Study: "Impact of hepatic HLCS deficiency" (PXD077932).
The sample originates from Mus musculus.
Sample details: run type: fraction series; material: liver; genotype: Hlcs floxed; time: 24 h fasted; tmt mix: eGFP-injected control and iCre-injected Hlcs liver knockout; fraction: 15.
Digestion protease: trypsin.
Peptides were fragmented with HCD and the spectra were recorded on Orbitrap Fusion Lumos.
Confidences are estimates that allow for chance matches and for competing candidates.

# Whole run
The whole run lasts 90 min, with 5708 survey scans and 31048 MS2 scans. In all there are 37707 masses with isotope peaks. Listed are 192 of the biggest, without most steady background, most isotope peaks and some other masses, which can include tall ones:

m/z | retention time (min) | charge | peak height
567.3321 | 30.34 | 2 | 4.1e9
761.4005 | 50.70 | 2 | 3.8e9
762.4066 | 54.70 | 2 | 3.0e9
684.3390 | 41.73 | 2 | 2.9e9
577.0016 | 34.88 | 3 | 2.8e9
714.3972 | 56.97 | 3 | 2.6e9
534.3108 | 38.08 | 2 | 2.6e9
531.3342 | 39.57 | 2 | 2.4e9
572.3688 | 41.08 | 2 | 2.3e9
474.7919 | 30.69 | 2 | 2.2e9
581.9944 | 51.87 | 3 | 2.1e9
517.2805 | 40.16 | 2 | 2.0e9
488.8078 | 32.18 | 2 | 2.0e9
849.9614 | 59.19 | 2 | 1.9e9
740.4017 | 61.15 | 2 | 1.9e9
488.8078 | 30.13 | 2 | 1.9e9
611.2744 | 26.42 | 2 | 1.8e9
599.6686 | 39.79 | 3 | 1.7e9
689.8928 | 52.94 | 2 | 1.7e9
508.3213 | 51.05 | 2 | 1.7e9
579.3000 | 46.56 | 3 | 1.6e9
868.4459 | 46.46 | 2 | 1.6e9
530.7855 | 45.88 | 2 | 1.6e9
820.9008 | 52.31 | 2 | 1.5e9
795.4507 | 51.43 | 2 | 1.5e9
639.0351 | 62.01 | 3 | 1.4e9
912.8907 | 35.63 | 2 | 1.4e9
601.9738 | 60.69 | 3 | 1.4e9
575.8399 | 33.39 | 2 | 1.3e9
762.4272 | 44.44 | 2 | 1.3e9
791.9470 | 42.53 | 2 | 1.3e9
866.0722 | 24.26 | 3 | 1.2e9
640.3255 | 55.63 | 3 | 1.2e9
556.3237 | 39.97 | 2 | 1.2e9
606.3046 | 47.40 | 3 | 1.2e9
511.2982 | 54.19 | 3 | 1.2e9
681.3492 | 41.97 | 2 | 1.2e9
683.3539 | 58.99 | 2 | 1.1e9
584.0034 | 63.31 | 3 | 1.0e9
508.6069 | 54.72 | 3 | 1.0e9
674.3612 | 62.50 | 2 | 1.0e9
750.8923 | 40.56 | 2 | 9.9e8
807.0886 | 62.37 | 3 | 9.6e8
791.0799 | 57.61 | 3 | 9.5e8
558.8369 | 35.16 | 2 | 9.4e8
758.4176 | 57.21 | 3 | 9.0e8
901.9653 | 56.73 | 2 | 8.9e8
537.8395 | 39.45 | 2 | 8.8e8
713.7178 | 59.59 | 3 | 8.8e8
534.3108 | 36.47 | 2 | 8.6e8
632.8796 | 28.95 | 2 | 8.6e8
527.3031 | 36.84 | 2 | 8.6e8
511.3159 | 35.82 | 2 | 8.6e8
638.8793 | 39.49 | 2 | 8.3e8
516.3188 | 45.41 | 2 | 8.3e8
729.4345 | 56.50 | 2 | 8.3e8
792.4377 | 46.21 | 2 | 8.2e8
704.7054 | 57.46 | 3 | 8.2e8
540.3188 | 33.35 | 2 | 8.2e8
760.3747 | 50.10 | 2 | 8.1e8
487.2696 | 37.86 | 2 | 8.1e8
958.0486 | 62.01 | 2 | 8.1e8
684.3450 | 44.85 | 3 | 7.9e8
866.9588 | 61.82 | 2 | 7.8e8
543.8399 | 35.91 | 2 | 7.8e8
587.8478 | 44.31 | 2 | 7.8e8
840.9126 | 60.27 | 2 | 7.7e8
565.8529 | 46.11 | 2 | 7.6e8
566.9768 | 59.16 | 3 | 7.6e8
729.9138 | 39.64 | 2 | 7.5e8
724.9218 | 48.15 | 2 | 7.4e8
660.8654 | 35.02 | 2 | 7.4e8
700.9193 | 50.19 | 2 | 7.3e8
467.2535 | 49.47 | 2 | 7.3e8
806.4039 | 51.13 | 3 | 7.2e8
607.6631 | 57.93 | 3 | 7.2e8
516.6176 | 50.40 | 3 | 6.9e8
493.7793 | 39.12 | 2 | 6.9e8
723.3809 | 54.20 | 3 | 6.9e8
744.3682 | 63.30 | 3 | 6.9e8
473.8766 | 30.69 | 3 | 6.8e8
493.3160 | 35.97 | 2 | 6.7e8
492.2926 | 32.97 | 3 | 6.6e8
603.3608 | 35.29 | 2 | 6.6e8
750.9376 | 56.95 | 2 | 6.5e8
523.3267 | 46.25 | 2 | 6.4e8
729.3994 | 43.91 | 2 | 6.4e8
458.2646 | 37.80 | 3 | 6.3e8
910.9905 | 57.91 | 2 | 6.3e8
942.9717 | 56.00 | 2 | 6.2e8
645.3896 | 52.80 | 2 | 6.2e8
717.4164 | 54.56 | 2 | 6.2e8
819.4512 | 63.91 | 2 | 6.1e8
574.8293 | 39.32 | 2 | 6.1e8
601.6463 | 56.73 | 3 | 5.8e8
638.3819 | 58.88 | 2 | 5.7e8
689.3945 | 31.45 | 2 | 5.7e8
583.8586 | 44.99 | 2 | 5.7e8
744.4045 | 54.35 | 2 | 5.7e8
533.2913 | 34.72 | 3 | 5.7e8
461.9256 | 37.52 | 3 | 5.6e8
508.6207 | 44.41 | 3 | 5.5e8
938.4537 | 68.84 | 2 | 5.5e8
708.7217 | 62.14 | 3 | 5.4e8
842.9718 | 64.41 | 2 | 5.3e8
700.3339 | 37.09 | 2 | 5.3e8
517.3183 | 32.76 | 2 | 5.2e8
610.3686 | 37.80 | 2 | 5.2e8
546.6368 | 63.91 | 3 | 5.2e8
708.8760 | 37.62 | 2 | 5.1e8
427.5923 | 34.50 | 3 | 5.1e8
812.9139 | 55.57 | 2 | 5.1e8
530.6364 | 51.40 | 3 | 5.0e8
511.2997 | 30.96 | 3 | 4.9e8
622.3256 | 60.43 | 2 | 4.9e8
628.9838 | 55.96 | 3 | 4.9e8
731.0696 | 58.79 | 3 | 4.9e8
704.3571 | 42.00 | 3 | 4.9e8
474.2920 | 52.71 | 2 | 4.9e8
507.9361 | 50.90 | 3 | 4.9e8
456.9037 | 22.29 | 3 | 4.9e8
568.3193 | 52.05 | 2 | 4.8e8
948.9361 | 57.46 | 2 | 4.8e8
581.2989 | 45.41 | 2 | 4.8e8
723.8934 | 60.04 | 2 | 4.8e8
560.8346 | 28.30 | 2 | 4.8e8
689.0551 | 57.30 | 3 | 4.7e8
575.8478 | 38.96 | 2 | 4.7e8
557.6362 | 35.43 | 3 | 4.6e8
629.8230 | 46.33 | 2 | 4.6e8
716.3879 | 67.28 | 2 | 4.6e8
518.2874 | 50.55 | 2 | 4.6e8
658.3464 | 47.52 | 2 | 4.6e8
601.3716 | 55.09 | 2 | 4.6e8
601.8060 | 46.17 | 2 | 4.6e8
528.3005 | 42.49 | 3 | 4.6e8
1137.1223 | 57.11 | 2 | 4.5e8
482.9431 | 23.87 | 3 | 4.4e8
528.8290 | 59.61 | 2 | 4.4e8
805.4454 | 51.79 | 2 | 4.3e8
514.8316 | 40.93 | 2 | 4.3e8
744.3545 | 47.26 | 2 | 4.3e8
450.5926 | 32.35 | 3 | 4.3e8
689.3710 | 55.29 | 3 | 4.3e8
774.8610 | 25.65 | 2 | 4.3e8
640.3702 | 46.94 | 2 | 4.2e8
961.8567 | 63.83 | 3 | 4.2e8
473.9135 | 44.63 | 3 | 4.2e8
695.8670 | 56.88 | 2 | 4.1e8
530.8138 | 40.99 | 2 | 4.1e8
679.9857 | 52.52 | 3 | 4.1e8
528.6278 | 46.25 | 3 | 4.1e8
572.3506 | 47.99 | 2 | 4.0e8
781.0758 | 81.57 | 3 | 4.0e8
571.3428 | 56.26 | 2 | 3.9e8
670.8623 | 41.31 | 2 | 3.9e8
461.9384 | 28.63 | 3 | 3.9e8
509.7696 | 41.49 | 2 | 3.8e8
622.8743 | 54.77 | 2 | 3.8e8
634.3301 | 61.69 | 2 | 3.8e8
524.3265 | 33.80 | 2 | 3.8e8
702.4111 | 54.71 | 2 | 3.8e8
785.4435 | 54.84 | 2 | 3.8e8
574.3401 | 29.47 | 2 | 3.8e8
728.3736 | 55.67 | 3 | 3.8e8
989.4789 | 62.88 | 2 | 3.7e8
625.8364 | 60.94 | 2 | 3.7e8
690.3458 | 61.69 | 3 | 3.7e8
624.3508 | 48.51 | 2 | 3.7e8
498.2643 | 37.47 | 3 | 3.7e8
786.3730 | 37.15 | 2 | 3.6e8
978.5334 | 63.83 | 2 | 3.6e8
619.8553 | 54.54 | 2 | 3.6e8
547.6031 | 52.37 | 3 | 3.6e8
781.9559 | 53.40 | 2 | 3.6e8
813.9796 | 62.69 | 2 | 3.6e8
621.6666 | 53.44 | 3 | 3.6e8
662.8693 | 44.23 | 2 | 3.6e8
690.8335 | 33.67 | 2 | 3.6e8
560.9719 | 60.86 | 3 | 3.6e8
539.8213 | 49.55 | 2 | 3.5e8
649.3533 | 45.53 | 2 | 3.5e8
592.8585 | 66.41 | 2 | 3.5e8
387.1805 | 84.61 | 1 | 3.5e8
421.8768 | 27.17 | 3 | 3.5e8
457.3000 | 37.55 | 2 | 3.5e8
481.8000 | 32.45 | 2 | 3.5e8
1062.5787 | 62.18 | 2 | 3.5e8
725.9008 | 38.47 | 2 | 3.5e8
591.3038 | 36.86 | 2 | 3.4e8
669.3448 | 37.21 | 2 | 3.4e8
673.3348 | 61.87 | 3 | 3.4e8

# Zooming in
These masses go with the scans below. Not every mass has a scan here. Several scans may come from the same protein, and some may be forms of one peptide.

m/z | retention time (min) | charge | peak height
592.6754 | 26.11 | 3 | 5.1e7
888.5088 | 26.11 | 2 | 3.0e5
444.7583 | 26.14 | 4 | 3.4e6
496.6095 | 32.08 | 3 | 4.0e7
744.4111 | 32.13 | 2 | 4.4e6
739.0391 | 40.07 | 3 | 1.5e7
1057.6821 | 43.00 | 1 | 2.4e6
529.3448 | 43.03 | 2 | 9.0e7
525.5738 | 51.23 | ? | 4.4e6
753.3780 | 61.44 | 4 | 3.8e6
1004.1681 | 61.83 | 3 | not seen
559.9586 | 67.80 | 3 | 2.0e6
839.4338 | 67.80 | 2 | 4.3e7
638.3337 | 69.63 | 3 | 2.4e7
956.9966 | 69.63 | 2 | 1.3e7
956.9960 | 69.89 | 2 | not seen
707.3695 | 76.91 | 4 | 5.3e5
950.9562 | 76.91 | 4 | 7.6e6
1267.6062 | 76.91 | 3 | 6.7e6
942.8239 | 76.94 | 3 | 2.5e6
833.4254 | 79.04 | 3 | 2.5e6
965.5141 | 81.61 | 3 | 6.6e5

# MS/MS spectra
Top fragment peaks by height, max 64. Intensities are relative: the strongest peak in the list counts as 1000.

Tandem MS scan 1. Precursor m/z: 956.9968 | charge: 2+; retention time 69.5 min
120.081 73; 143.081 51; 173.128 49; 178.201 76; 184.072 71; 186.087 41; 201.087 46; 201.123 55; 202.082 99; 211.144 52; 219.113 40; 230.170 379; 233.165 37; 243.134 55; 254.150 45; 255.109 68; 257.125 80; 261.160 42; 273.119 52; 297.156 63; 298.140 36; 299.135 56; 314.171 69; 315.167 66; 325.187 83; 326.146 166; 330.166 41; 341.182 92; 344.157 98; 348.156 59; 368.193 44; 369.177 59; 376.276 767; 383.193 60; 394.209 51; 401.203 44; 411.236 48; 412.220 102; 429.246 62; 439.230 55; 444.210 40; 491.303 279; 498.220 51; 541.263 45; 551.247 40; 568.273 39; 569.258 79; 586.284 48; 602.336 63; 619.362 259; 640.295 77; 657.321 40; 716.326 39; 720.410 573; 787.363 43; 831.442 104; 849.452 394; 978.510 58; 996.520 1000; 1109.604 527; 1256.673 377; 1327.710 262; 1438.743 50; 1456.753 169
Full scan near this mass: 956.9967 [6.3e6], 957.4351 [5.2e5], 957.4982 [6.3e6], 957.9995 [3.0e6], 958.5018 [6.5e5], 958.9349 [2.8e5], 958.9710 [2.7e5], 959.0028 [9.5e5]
Peptide call: AANSLEAFIFETQDK[+229.1629]
Confidence: confident
Assigned peaks: 120.081: Imm-F, 143.081: b2, 173.128: SL-CO internal, 184.072: NS-H2O internal, 186.087: AN internal, 201.087: EA internal, 201.123: SL internal, 202.082: NS internal, 219.113: AF internal, 230.170: whole tag, 233.165: FI-CO internal, 243.134: LE internal, 255.109: ANS-H2O internal, 257.125: b3, 261.160: FI internal, 273.119: ANS internal, 297.156: NSL-H2O internal, 314.171: LEA internal, 315.167: NSL internal, 326.146: b4-H2O, 330.166: SLE internal, 344.157: b4, 348.156: EAF internal, 376.276: y1, 401.203: SLEA internal, 439.230: b5-H2O, 444.210: NSLE internal, 491.303: y2, 568.273: b6-H2O, 569.258: b6-NH3, 586.284: b6, 602.336: y3-NH3, 619.362: y3, 640.295: b7-NH3, 657.321: b7, 720.410: y4, 787.363: b8-NH3, 831.442: y5-H2O, 849.452: y5, 978.510: y6-H2O, 996.520: y6, 1109.604: y7, 1256.673: y8, 1327.710: y9, 1438.743: y10-H2O, 1456.753: y10

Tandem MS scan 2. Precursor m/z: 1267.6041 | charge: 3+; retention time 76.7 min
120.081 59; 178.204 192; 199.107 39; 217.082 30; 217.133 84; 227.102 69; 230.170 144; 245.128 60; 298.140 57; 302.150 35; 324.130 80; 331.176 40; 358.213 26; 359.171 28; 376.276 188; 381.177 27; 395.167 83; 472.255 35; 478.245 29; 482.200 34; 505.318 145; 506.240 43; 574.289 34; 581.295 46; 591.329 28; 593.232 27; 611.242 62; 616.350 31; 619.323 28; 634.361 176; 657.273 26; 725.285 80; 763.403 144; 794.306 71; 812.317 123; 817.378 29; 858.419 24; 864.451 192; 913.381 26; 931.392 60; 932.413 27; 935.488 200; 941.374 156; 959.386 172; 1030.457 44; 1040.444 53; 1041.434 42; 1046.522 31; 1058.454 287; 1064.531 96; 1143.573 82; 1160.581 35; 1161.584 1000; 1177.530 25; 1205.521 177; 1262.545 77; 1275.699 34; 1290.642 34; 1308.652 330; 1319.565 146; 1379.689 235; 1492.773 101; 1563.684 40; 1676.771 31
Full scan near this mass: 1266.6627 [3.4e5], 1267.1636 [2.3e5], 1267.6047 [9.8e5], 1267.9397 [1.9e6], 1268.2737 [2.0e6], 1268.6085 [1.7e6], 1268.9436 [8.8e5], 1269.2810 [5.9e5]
Peptide call: ADHASENSFVFGGPFLTDESSLLAFPEATEEEK[+229.1629]
Confidence: confident
Assigned peaks: 120.081: Imm-F, 199.107: PE-CO internal, 217.082: SE internal, 217.133: PF-CO internal, 227.102: PE internal, 230.170: whole tag, 245.128: PF internal, 298.140: PEA internal, 302.150: GPF internal, 324.130: b3, 358.213: PFL internal, 359.171: FGGP internal, 376.276: y1, 395.167: b4, 482.200: b5, 505.318: y2, 574.289: PFLTD internal, 581.295: y8^2, 593.232: b6-H2O, 611.242: b6, 616.350: y3-H2O, 634.361: y3, 657.273: PEATEE internal, 725.285: b7, 763.403: y4, 794.306: b8-H2O, 812.317: b8, 864.451: y5, 931.392: a9, 935.488: y6, 941.374: b9-H2O, 959.386: b9, 1030.457: a10, 1040.444: b10-H2O, 1041.434: b10-NH3, 1046.522: y7-H2O, 1058.454: b10, 1064.531: y7, 1143.573: y8-H2O, 1161.584: y8, 1177.530: a11, 1205.521: b11, 1262.545: b12, 1290.642: y9-H2O, 1308.652: y9, 1319.565: b13, 1379.689: y10, 1492.773: y11, 1563.684: b15, 1676.771: b16

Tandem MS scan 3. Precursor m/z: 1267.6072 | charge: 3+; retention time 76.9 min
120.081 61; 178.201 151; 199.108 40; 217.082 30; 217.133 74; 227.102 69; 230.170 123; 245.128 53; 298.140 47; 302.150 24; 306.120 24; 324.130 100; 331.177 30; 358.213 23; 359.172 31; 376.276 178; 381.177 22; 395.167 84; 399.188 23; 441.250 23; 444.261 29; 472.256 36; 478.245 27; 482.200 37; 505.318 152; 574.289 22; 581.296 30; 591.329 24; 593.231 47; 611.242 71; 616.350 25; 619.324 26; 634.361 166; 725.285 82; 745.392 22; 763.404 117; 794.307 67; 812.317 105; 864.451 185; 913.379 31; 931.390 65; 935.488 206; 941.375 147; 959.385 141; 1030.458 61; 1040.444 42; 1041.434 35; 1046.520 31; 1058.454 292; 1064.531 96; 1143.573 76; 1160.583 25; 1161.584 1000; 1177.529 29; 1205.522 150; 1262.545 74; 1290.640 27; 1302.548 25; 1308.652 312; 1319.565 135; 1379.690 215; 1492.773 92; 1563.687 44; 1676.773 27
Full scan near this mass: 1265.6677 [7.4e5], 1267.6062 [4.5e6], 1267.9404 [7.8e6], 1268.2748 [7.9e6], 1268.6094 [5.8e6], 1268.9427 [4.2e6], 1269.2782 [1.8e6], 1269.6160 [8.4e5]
Same precursor as scan 2 and at about the same time. Recurring here: scan 2's y5, y6, y7, y8, y8^2, y9, y10 and y11.
Peptide call: ADHASENSFVFGGPFLTDESSLLAFPEATEEEK[+229.1629]
Confidence: confident
Assigned peaks: 120.081: Imm-F, 199.108: PE-CO internal, 217.082: SE internal, 217.133: PF-CO internal, 227.102: PE internal, 230.170: whole tag, 245.128: PF internal, 298.140: PEA internal, 302.150: GPF internal, 324.130: b3, 358.213: PFL internal, 359.172: FGGP internal, 376.276: y1, 395.167: b4, 399.188: PEAT internal, 482.200: b5, 505.318: y2, 574.289: PFLTD internal, 581.296: y8^2, 593.231: b6-H2O, 611.242: b6, 616.350: y3-H2O, 634.361: y3, 725.285: b7, 745.392: y4-H2O, 763.404: y4, 794.307: b8-H2O, 812.317: b8, 864.451: y5, 931.390: a9, 935.488: y6, 941.375: b9-H2O, 959.385: b9, 1030.458: a10, 1040.444: b10-H2O, 1041.434: b10-NH3, 1046.520: y7-H2O, 1058.454: b10, 1064.531: y7, 1143.573: y8-H2O, 1161.584: y8, 1177.529: a11, 1205.522: b11, 1262.545: b12, 1290.640: y9-H2O, 1302.548: b13-NH3, 1308.652: y9, 1319.565: b13, 1379.690: y10, 1492.773: y11, 1563.687: b15, 1676.773: b16

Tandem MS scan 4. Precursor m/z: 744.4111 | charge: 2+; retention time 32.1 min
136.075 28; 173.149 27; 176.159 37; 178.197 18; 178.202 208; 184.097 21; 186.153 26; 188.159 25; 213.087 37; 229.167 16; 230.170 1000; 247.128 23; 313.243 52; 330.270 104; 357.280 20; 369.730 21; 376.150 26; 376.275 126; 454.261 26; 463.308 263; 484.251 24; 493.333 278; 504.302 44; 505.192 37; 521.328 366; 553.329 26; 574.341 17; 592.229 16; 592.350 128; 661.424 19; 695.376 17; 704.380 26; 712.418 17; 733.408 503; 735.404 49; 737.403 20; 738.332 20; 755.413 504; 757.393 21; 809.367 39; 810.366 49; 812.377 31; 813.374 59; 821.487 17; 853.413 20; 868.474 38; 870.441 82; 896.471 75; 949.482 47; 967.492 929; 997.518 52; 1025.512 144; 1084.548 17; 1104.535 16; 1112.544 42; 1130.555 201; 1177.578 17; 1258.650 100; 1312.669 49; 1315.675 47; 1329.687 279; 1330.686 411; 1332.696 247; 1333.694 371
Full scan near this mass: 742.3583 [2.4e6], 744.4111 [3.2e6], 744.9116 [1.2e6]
Peptide call: K[+229.1629]YPDYESK[+229.1629]
Confidence: possible
Also possible: [+229.1629]-KYPDYESK[+229.1629] (possible)
Assigned peaks (top candidate): 136.075: Imm-Y, 213.087: PD internal, 230.170: whole tag, 330.270: a1, 376.150: YPD internal, 376.275: y1, 463.308: y2, 484.251: y6^2, 493.333: a2, 504.302: b2-NH3, 505.192: PDYE internal, 521.328: b2, 574.341: y3-H2O, 592.350: y3, 733.408: b4, 735.404: precursor-H2O^2, 737.403: y4-H2O, 755.413: y4, 853.413: y5-NH3, 868.474: a5, 870.441: y5, 896.471: b5, 949.482: y6-H2O, 967.492: y6, 997.518: a6, 1025.512: b6, 1084.548: a7, 1112.544: b7, 1130.555: y7

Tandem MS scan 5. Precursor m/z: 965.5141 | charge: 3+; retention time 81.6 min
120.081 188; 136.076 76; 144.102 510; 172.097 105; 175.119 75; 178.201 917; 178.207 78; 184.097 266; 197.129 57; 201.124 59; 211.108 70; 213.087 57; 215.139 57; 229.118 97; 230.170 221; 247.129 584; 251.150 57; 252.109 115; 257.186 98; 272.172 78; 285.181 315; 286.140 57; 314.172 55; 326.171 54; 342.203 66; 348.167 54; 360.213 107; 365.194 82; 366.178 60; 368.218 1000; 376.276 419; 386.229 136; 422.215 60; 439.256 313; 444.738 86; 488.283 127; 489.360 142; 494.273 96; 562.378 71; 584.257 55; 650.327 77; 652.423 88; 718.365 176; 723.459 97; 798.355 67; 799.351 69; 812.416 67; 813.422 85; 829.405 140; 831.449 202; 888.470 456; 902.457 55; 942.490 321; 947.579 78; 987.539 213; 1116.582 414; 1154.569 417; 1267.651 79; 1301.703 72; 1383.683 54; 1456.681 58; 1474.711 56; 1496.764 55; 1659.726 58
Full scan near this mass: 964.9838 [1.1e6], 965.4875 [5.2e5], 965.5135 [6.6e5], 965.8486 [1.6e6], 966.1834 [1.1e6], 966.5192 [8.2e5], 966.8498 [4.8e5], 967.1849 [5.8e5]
Peptide call: [+229.1629]-MVEEIGVELAVLDLPDLPEDELAR
Confidence: probable
Assigned peaks: 175.119: y1, 230.170: whole tag, 286.140: GVE internal, 314.172: ELA internal, 326.171: DLP internal, 342.203: VEL internal, 439.256: LDLP internal, 488.283: y4, 584.257: PEDEL internal, 718.365: b4, 829.405: y7, 831.449: b5, 888.470: b6, 942.490: y8, 987.539: b7, 1116.582: b8, 1154.569: y10, 1267.651: y11

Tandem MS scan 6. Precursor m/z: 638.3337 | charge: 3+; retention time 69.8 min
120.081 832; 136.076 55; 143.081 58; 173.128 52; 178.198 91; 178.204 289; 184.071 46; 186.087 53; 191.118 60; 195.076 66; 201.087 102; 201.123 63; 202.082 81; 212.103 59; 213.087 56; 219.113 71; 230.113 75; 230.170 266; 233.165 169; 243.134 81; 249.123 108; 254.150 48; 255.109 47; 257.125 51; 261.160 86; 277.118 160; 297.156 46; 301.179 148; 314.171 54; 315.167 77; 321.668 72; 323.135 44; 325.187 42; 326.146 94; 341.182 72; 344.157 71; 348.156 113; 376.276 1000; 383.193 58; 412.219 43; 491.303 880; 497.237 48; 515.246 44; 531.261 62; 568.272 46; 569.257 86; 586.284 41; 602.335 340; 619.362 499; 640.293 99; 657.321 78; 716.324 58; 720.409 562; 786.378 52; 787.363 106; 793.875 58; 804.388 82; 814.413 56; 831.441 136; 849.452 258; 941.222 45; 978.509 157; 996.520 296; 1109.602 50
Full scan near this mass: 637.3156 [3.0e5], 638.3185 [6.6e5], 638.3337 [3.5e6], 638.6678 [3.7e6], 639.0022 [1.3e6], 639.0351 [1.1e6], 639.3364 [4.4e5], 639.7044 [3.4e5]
The same neutral mass as scan 1, in a different charge state and at about the same time. The peaks in common include scan 1's b7, y1, y2, y3, y4, y5, y6 and y7.
Peptide call: AANSLEAFIFETQDK[+229.1629]
Confidence: confident
Assigned peaks: 120.081: Imm-F, 143.081: b2, 173.128: SL-CO internal, 184.071: NS-H2O internal, 186.087: AN internal, 191.118: AF-CO internal, 201.087: EA internal, 201.123: SL internal, 202.082: NS internal, 212.103: TQ-H2O internal, 219.113: AF internal, 230.113: TQ internal, 230.170: whole tag, 233.165: FI-CO internal, 243.134: LE internal, 249.123: FE-CO internal, 257.125: b3, 261.160: FI internal, 277.118: FE internal, 297.156: NSL-H2O internal, 301.179: y3-H2O^2, 314.171: LEA internal, 315.167: NSL internal, 326.146: b4-H2O, 344.157: b4, 348.156: EAF internal, 376.276: y1, 491.303: y2, 568.272: b6-H2O, 569.257: b6-NH3, 586.284: b6, 602.335: y3-NH3, 619.362: y3, 640.293: b7-NH3, 657.321: b7, 720.409: y4, 786.378: b8-H2O, 787.363: b8-NH3, 804.388: b8, 831.441: y5-H2O, 849.452: y5, 978.509: y6-H2O, 996.520: y6, 1109.602: y7

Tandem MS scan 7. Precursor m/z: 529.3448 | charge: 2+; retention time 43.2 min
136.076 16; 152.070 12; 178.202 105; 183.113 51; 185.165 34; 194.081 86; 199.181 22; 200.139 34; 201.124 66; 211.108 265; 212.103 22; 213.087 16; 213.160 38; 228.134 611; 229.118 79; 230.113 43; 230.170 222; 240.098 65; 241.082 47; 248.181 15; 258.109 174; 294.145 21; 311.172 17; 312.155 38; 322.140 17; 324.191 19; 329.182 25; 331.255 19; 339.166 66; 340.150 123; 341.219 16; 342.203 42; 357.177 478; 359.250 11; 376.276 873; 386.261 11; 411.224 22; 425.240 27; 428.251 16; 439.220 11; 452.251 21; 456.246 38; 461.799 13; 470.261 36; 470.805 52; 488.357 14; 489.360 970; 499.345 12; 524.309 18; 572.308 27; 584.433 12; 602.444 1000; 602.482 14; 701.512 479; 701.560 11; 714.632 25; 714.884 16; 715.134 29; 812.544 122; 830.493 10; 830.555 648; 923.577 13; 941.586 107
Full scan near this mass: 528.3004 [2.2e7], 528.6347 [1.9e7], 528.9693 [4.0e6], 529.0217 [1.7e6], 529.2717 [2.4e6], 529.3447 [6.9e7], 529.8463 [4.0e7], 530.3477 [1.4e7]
Peptide call: VQEVLLK[+229.1629]
Confidence: confident
Assigned peaks: 185.165: VL-CO internal, 200.139: a2, 201.124: EV-CO internal, 211.108: b2-NH3, 213.160: VL internal, 228.134: b2, 229.118: EV internal, 230.113: QE-CO internal, 230.170: whole tag, 240.098: QE-H2O internal, 258.109: QE internal, 324.191: EVL-H2O internal, 329.182: a3, 339.166: b3-H2O, 340.150: b3-NH3, 342.203: EVL internal, 357.177: b3, 359.250: y1-NH3, 376.276: y1, 428.251: a4, 439.220: b4-NH3, 456.246: b4, 470.261: QEVL internal, 470.805: y6-H2O^2, 489.360: y2, 584.433: y3-H2O, 602.444: y3, 701.512: y4, 812.544: y5-H2O, 830.555: y5, 941.586: y6-NH3

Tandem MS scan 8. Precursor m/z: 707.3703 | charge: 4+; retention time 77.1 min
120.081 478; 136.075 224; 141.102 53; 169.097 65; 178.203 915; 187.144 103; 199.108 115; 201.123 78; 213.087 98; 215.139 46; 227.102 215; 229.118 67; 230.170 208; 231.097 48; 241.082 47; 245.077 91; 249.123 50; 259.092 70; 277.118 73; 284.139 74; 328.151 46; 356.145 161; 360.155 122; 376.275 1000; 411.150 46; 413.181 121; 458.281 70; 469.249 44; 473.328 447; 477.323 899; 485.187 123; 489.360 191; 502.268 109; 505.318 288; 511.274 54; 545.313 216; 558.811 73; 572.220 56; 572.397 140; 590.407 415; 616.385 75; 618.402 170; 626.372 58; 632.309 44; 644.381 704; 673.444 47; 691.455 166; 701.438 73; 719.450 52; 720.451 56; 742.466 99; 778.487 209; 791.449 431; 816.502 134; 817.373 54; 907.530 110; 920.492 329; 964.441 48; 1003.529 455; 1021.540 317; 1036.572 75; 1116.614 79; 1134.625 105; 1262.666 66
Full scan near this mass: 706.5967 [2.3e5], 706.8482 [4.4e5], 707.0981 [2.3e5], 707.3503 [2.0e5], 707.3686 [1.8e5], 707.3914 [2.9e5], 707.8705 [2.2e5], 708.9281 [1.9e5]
Peptide call: [+229.1629]-VESVFETLVEDSPEEESTLTK[+229.1629]
Confidence: confident
Assigned peaks: 120.081: Imm-F, 187.144: TL-CO internal, 199.108: PE-CO internal, 201.123: VE-CO internal, 213.087: ET-H2O internal, 215.139: TL internal, 227.102: PE internal, 229.118: VE internal, 230.170: whole tag, 231.097: ET internal, 241.082: EE-H2O internal, 245.077: ED internal, 249.123: FE-CO internal, 259.092: EE internal, 277.118: FE internal, 356.145: PEE internal, 376.275: y1, 458.281: b2, 477.323: y2, 485.187: PEEE internal, 545.313: b3, 572.220: PEEES internal, 572.397: y3-H2O, 590.407: y3, 616.385: a4, 626.372: b4-H2O, 644.381: b4, 673.444: y4-H2O, 691.455: y4, 778.487: y5, 791.449: b5, 907.530: y6, 920.492: b6, 1003.529: b7-H2O, 1021.540: b7, 1036.572: y7, 1116.614: b8-H2O, 1134.625: b8, 1262.666: y9

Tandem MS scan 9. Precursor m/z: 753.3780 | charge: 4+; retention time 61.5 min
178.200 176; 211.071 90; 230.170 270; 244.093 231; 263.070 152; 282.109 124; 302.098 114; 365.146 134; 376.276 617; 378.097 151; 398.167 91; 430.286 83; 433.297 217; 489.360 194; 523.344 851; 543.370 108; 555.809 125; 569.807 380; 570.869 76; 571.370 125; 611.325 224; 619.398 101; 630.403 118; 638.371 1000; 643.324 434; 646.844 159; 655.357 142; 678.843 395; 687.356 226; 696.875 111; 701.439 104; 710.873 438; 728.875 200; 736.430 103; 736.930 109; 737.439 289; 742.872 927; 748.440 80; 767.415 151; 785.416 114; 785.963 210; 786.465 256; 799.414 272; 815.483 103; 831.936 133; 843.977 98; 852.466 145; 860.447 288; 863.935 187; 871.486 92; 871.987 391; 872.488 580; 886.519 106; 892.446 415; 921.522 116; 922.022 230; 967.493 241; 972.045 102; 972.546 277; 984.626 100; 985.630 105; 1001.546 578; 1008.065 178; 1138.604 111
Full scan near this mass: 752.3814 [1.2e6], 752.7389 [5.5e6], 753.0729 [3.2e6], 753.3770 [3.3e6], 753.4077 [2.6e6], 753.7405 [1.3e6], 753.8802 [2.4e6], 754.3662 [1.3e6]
Peptide call: [+229.1629]-TVLSANADHM[+15.9949]AQIEGLM[+15.9949]DDVDFK[+229.1629]
Confidence: confident
Assigned peaks: 230.170: whole tag, 263.070: M[+15.9949]D internal, 376.276: y1, 378.097: M[+15.9949]DD internal, 430.286: b2, 523.344: y2, 543.370: b3, 569.807: b9^2, 630.403: b4, 638.371: y3, 643.324: b10^2, 678.843: b11^2, 701.439: b5, 737.439: y4, 742.872: b12^2, 799.414: b13^2, 815.483: b6, 852.466: y5, 863.935: b14^2, 886.519: b7, 892.446: b15^2, 967.493: y6, 1001.546: b8, 1138.604: b9

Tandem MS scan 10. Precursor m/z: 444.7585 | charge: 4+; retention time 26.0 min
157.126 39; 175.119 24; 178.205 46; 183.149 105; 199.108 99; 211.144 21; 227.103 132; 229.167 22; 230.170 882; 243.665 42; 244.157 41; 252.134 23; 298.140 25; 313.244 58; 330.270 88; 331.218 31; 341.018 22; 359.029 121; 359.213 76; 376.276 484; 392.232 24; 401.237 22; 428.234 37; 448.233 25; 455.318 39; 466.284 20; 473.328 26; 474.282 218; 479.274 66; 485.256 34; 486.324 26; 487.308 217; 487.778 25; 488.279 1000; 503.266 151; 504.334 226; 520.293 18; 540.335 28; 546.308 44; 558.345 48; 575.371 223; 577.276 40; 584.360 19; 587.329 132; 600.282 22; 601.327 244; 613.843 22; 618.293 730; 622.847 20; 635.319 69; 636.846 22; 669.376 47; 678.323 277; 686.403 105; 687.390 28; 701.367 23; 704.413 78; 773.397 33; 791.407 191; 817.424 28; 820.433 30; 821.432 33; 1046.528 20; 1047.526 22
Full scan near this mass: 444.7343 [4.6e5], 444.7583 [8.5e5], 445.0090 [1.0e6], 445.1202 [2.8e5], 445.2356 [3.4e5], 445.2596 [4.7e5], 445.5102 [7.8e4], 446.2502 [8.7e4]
Peptide call: [+229.1629]-ESGDK[+229.1629]PEAQK[+229.1629]
Confidence: confident
Assigned peaks: 199.108: PE-CO internal, 227.103: PE internal, 230.170: whole tag, 244.157: y2-NH3^2, 298.140: PEA internal, 331.218: a1, 359.213: b1, 376.276: y1, 392.232: y5-H2O^2, 401.237: y5^2, 428.234: b2-H2O, 455.318: K[+229.1629]P internal, 479.274: b5-H2O^2, 485.256: b3-H2O, 486.324: y2-H2O, 487.308: y2-NH3, 488.279: b5^2, 503.266: b3, 504.334: y2, 558.345: y3-NH3, 575.371: y3, 584.360: K[+229.1629]PE internal, 600.282: b4-H2O, 601.327: b7^2, 618.293: b4, 636.846: b8^2, 686.403: y4-H2O, 687.390: y4-NH3, 704.413: y4

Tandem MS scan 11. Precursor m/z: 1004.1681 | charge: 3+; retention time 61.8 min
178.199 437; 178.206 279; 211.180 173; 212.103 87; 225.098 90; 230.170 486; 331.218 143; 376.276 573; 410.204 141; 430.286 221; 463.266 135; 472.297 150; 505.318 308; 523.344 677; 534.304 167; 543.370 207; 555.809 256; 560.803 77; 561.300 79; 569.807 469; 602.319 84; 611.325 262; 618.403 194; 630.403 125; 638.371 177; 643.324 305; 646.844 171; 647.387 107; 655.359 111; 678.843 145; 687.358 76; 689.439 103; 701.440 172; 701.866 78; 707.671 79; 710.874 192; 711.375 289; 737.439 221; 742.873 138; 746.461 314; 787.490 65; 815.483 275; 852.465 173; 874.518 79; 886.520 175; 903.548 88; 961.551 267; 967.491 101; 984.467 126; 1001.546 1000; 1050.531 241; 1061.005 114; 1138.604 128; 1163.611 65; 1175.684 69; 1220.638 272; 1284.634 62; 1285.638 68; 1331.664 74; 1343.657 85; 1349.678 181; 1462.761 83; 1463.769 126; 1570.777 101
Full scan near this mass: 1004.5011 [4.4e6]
Same neutral mass as scan 9, at another charge and at about the same time. Shared peaks include scan 9's b11^2, b12^2, y1, y2, y3, y4, y5 and y6.
Peptide call: [+229.1629]-TVLSANADHM[+15.9949]AQIEGLM[+15.9949]DDVDFK[+229.1629]
Confidence: confident
Assigned peaks: 230.170: whole tag, 331.218: b1, 376.276: y1, 430.286: b2, 523.344: y2, 543.370: b3, 560.803: b9-H2O^2, 561.300: b9-H2O^2+i, 569.807: b9^2, 630.403: b4, 638.371: y3, 643.324: b10^2, 678.843: b11^2, 701.440: b5, 737.439: y4, 742.873: b12^2, 787.490: a6, 815.483: b6, 852.465: y5, 886.520: b7, 967.491: y6, 1001.546: b8, 1050.531: y7-CH4SO, 1138.604: b9, 1163.611: y8-CH4SO, 1220.638: y9-CH4SO, 1284.634: y9, 1285.638: b10, 1349.678: y10-CH4SO, 1462.761: y11-CH4SO, 1463.769: y11-CH4SO+i

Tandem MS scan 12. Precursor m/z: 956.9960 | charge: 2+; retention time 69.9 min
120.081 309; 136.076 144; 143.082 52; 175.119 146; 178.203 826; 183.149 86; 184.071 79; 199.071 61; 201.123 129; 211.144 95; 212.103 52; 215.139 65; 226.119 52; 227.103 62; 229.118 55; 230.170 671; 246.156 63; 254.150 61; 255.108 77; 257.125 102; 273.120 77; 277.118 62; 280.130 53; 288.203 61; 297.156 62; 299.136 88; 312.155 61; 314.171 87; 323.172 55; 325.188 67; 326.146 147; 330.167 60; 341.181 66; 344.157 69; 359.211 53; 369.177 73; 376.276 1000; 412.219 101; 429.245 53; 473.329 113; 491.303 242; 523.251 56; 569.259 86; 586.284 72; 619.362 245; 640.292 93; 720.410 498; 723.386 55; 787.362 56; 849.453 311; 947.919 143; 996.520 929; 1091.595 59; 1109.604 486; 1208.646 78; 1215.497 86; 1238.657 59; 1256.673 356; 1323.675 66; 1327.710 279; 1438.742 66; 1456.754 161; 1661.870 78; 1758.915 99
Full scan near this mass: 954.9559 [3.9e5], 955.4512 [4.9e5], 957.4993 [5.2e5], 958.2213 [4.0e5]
Same precursor as scan 1 and at about the same time. The peaks in common include scan 1's y3, y4, y5, y6, y7, y8, y9 and y10.
Peptide call: AANSLEAFIFETQDK[+229.1629]
Confidence: confident
Assigned peaks: 120.081: Imm-F, 143.082: b2, 201.123: SL internal, 230.170: whole tag, 255.108: ANS-H2O internal, 257.125: b3, 273.120: ANS internal, 277.118: FE internal, 312.155: SLE-H2O internal, 314.171: LEA internal, 326.146: b4-H2O, 330.167: SLE internal, 344.157: b4, 376.276: y1, 491.303: y2, 569.259: b6-NH3, 586.284: b6, 619.362: y3, 640.292: b7-NH3, 720.410: y4, 787.362: b8-NH3, 849.453: y5, 996.520: y6, 1091.595: y7-H2O, 1109.604: y7, 1238.657: y8-H2O, 1256.673: y8, 1327.710: y9, 1438.742: y10-H2O, 1456.754: y10

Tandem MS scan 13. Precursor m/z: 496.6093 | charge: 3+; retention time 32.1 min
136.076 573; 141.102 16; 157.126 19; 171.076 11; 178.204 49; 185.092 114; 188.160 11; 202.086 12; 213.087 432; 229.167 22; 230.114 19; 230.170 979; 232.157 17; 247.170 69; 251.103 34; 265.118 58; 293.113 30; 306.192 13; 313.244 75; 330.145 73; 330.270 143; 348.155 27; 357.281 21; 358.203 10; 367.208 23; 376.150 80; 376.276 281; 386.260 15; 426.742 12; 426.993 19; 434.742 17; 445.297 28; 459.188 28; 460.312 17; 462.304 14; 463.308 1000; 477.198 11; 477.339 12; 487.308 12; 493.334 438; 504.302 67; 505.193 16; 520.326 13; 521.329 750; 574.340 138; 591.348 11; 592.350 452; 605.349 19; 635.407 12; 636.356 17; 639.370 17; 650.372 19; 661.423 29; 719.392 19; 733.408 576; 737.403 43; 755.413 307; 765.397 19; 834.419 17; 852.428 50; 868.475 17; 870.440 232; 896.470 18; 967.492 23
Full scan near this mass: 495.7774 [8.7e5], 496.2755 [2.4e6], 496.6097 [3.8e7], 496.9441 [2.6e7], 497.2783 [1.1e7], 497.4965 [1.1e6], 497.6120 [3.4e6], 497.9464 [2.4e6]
Peptide call: K[+229.1629]YPDYESK[+229.1629]
Confidence: probable
Also possible: [+229.1629]-KYPDYESK[+229.1629] (unlikely)
Assigned peaks (top candidate): 136.076: Imm-Y, 185.092: PD-CO internal, 213.087: PD internal, 230.170: whole tag, 232.157: y2^2, 265.118: YE-CO internal, 293.113: YE internal, 330.270: a1, 358.203: b4-H2O^2, 367.208: b4^2, 376.150: YPD internal, 376.276: y1, 445.297: y2-H2O, 463.308: y2, 493.334: a2, 504.302: b2-NH3, 505.193: PDYE internal, 521.329: b2, 574.340: y3-H2O, 592.350: y3, 733.408: b4, 737.403: y4-H2O, 755.413: y4, 852.428: y5-H2O, 868.475: a5, 870.440: y5, 896.470: b5, 967.492: y6

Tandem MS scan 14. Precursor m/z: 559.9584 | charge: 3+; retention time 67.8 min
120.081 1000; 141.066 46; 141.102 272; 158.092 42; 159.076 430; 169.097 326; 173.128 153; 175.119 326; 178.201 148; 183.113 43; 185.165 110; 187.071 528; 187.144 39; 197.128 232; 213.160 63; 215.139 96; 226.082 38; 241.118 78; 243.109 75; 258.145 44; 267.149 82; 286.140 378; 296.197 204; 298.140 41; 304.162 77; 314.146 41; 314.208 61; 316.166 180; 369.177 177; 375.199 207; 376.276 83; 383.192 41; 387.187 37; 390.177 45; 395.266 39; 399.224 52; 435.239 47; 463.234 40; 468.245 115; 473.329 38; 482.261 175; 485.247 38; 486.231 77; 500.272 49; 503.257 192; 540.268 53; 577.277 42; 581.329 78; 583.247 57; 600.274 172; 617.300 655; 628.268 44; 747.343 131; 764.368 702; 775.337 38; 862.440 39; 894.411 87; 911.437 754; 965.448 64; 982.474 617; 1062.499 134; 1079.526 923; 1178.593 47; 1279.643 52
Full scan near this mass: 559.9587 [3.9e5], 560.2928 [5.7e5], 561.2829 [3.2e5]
Peptide call: DAVITVPAFFNQAER
Confidence: confident
Assigned peaks: 120.081: Imm-F, 141.102: PA-CO internal, 158.092: y1-NH3, 159.076: a2, 169.097: PA internal, 175.119: y1, 185.165: VI-CO internal, 187.071: b2, 187.144: IT-CO internal, 197.128: VP internal, 213.160: VI internal, 215.139: IT internal, 243.109: NQ internal, 258.145: a3, 286.140: b3, 296.197: VIT-H2O internal, 304.162: y2, 314.146: NQA internal, 314.208: VIT internal, 316.166: PAF internal, 375.199: y3, 390.177: FNQ internal, 399.224: b4, 463.234: PAFF internal, 482.261: b5-H2O, 485.247: y4-H2O, 486.231: y4-NH3, 500.272: b5, 503.257: y4, 540.268: y9^2, 577.277: PAFFN internal, 581.329: b6-H2O, 600.274: y5-NH3, 617.300: y5, 747.343: y6-NH3, 764.368: y6, 894.411: y7-NH3, 911.437: y7, 965.448: y8-NH3, 982.474: y8, 1062.499: y9-NH3, 1079.526: y9, 1178.593: y10, 1279.643: y11

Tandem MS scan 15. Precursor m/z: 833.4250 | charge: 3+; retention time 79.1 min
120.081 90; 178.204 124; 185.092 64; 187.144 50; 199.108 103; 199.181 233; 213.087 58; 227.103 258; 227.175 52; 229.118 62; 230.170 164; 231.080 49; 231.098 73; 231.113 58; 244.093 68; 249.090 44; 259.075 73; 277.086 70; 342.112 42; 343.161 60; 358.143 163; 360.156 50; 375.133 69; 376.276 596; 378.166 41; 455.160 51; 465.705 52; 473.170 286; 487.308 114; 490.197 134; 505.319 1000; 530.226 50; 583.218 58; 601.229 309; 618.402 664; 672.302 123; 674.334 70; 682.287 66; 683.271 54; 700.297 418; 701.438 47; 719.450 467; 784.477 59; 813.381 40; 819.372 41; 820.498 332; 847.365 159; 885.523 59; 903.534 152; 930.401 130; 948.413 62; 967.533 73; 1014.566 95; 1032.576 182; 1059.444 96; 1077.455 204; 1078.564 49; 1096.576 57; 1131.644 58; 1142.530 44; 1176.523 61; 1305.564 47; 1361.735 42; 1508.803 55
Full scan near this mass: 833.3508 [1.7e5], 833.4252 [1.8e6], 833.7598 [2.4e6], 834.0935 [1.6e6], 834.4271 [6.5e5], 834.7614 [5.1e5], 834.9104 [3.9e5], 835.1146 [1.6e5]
Peptide call: LIPEMDQVFTEVEM[+15.9949]TTLEK[+229.1629]
Confidence: probable
Assigned peaks: 120.081: Imm-F, 199.108: PE-CO internal, 199.181: a2, 213.087: TE-H2O internal, 227.103: PE internal, 227.175: b2, 229.118: EV internal, 230.170: whole tag, 231.080: M[+15.9949]T-H2O internal, 231.098: TE internal, 244.093: DQ internal, 249.090: M[+15.9949]T internal, 259.075: EM[+15.9949]-H2O internal, 277.086: EM[+15.9949] internal, 343.161: DQV internal, 358.143: PEM internal, 360.156: FTE-H2O internal, 375.133: MDQ internal, 376.276: y1, 378.166: FTE internal, 473.170: PEMD internal, 487.308: y2-H2O, 505.319: y2, 601.229: PEMDQ internal, 618.402: y3, 700.297: PEMDQV internal, 701.438: y4-H2O, 719.450: y4, 820.498: y5, 903.534: y6-CH4SO, 967.533: y6, 1032.576: y7-CH4SO, 1078.564: y7-H2O, 1096.576: y7, 1131.644: y8-CH4SO, 1361.735: y10-CH4SO, 1508.803: y11-CH4SO

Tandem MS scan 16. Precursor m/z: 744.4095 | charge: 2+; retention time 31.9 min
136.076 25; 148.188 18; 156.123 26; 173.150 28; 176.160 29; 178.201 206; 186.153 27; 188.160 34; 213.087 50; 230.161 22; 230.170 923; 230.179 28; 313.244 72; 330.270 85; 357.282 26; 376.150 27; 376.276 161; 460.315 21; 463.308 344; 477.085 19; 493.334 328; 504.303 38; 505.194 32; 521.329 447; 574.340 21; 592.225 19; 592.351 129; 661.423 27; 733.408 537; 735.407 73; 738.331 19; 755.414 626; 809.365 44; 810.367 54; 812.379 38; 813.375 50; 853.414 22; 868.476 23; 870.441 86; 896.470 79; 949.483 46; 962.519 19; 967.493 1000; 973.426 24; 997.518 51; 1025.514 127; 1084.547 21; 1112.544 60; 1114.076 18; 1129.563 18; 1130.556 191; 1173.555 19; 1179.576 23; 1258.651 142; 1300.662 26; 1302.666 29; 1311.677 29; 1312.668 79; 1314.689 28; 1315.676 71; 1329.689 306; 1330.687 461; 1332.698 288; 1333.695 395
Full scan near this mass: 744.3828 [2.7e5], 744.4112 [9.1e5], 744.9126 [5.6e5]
The same neutral mass as scan 13, at another charge and at about the same time. Recurring here: scan 13's b4, b5, y1, y2, y3, y4, y5 and y6.
Peptide call: K[+229.1629]YPDYESK[+229.1629]
Confidence: likely
Also possible: [+229.1629]-KYPDYESK[+229.1629] (unlikely)
Assigned peaks (top candidate): 136.076: Imm-Y, 213.087: PD internal, 230.170: whole tag, 330.270: a1, 376.150: YPD internal, 376.276: y1, 463.308: y2, 493.334: a2, 504.303: b2-NH3, 505.194: PDYE internal, 521.329: b2, 574.340: y3-H2O, 592.225: PDYES internal, 592.351: y3, 733.408: b4, 735.407: precursor-H2O^2, 755.414: y4, 853.414: y5-NH3, 868.476: a5, 870.441: y5, 896.470: b5, 949.483: y6-H2O, 967.493: y6, 997.518: a6, 1025.514: b6, 1084.547: a7, 1112.544: b7, 1130.556: y7

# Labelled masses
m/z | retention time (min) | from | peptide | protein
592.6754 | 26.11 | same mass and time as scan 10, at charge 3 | [+229.1629]-ESGDK[+229.1629]PEAQK[+229.1629] | Hyou1
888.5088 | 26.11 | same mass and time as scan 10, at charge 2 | [+229.1629]-ESGDK[+229.1629]PEAQK[+229.1629] | Hyou1
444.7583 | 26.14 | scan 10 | [+229.1629]-ESGDK[+229.1629]PEAQK[+229.1629] | Hyou1
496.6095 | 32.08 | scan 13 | K[+229.1629]YPDYESK[+229.1629] (site uncertain) | Hyou1
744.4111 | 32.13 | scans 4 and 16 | K[+229.1629]YPDYESK[+229.1629] (site uncertain) | Hyou1
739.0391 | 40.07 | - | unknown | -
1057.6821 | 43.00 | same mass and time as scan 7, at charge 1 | VQEVLLK[+229.1629] | Hyou1
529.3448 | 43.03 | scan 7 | VQEVLLK[+229.1629] | Hyou1
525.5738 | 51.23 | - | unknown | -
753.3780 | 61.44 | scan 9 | [+229.1629]-TVLSANADHM[+15.9949]AQIEGLM[+15.9949]DDVDFK[+229.1629] | Hyou1
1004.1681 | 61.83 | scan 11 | [+229.1629]-TVLSANADHM[+15.9949]AQIEGLM[+15.9949]DDVDFK[+229.1629] | Hyou1
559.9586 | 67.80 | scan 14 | DAVITVPAFFNQAER | Hyou1
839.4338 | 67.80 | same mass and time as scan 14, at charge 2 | DAVITVPAFFNQAER | Hyou1
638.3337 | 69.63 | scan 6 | AANSLEAFIFETQDK[+229.1629] | Hyou1
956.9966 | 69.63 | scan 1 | AANSLEAFIFETQDK[+229.1629] | Hyou1
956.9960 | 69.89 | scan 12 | AANSLEAFIFETQDK[+229.1629] | Hyou1
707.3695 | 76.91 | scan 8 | [+229.1629]-VESVFETLVEDSPEEESTLTK[+229.1629] | Hyou1
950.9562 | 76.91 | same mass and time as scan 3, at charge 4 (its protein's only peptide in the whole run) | ADHASENSFVFGGPFLTDESSLLAFPEATEEEK[+229.1629] | Ces3b (rests on one peptide)
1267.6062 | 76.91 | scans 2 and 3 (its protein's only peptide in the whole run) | ADHASENSFVFGGPFLTDESSLLAFPEATEEEK[+229.1629] | Ces3b (rests on one peptide)
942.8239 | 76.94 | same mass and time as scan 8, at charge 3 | [+229.1629]-VESVFETLVEDSPEEESTLTK[+229.1629] | Hyou1
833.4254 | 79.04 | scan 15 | LIPEMDQVFTEVEM[+15.9949]TTLEK[+229.1629] | Hyou1
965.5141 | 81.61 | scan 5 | [+229.1629]-MVEEIGVELAVLDLPDLPEDELAR | Hyou1

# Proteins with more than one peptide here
- Scans 1, 4, 5, 6, 7, 8, 9, 10, 11, 12, 13, 14, 15 and 16: 9 peptides of Hypoxia up-regulated protein 1 (Hyou1, Q9JKR6). These scans cover residues 171-185, 318-340, 392-398, 530-537, 556-576, 656-665, 695-718, 739-753 and 841-859 of its 999 residues.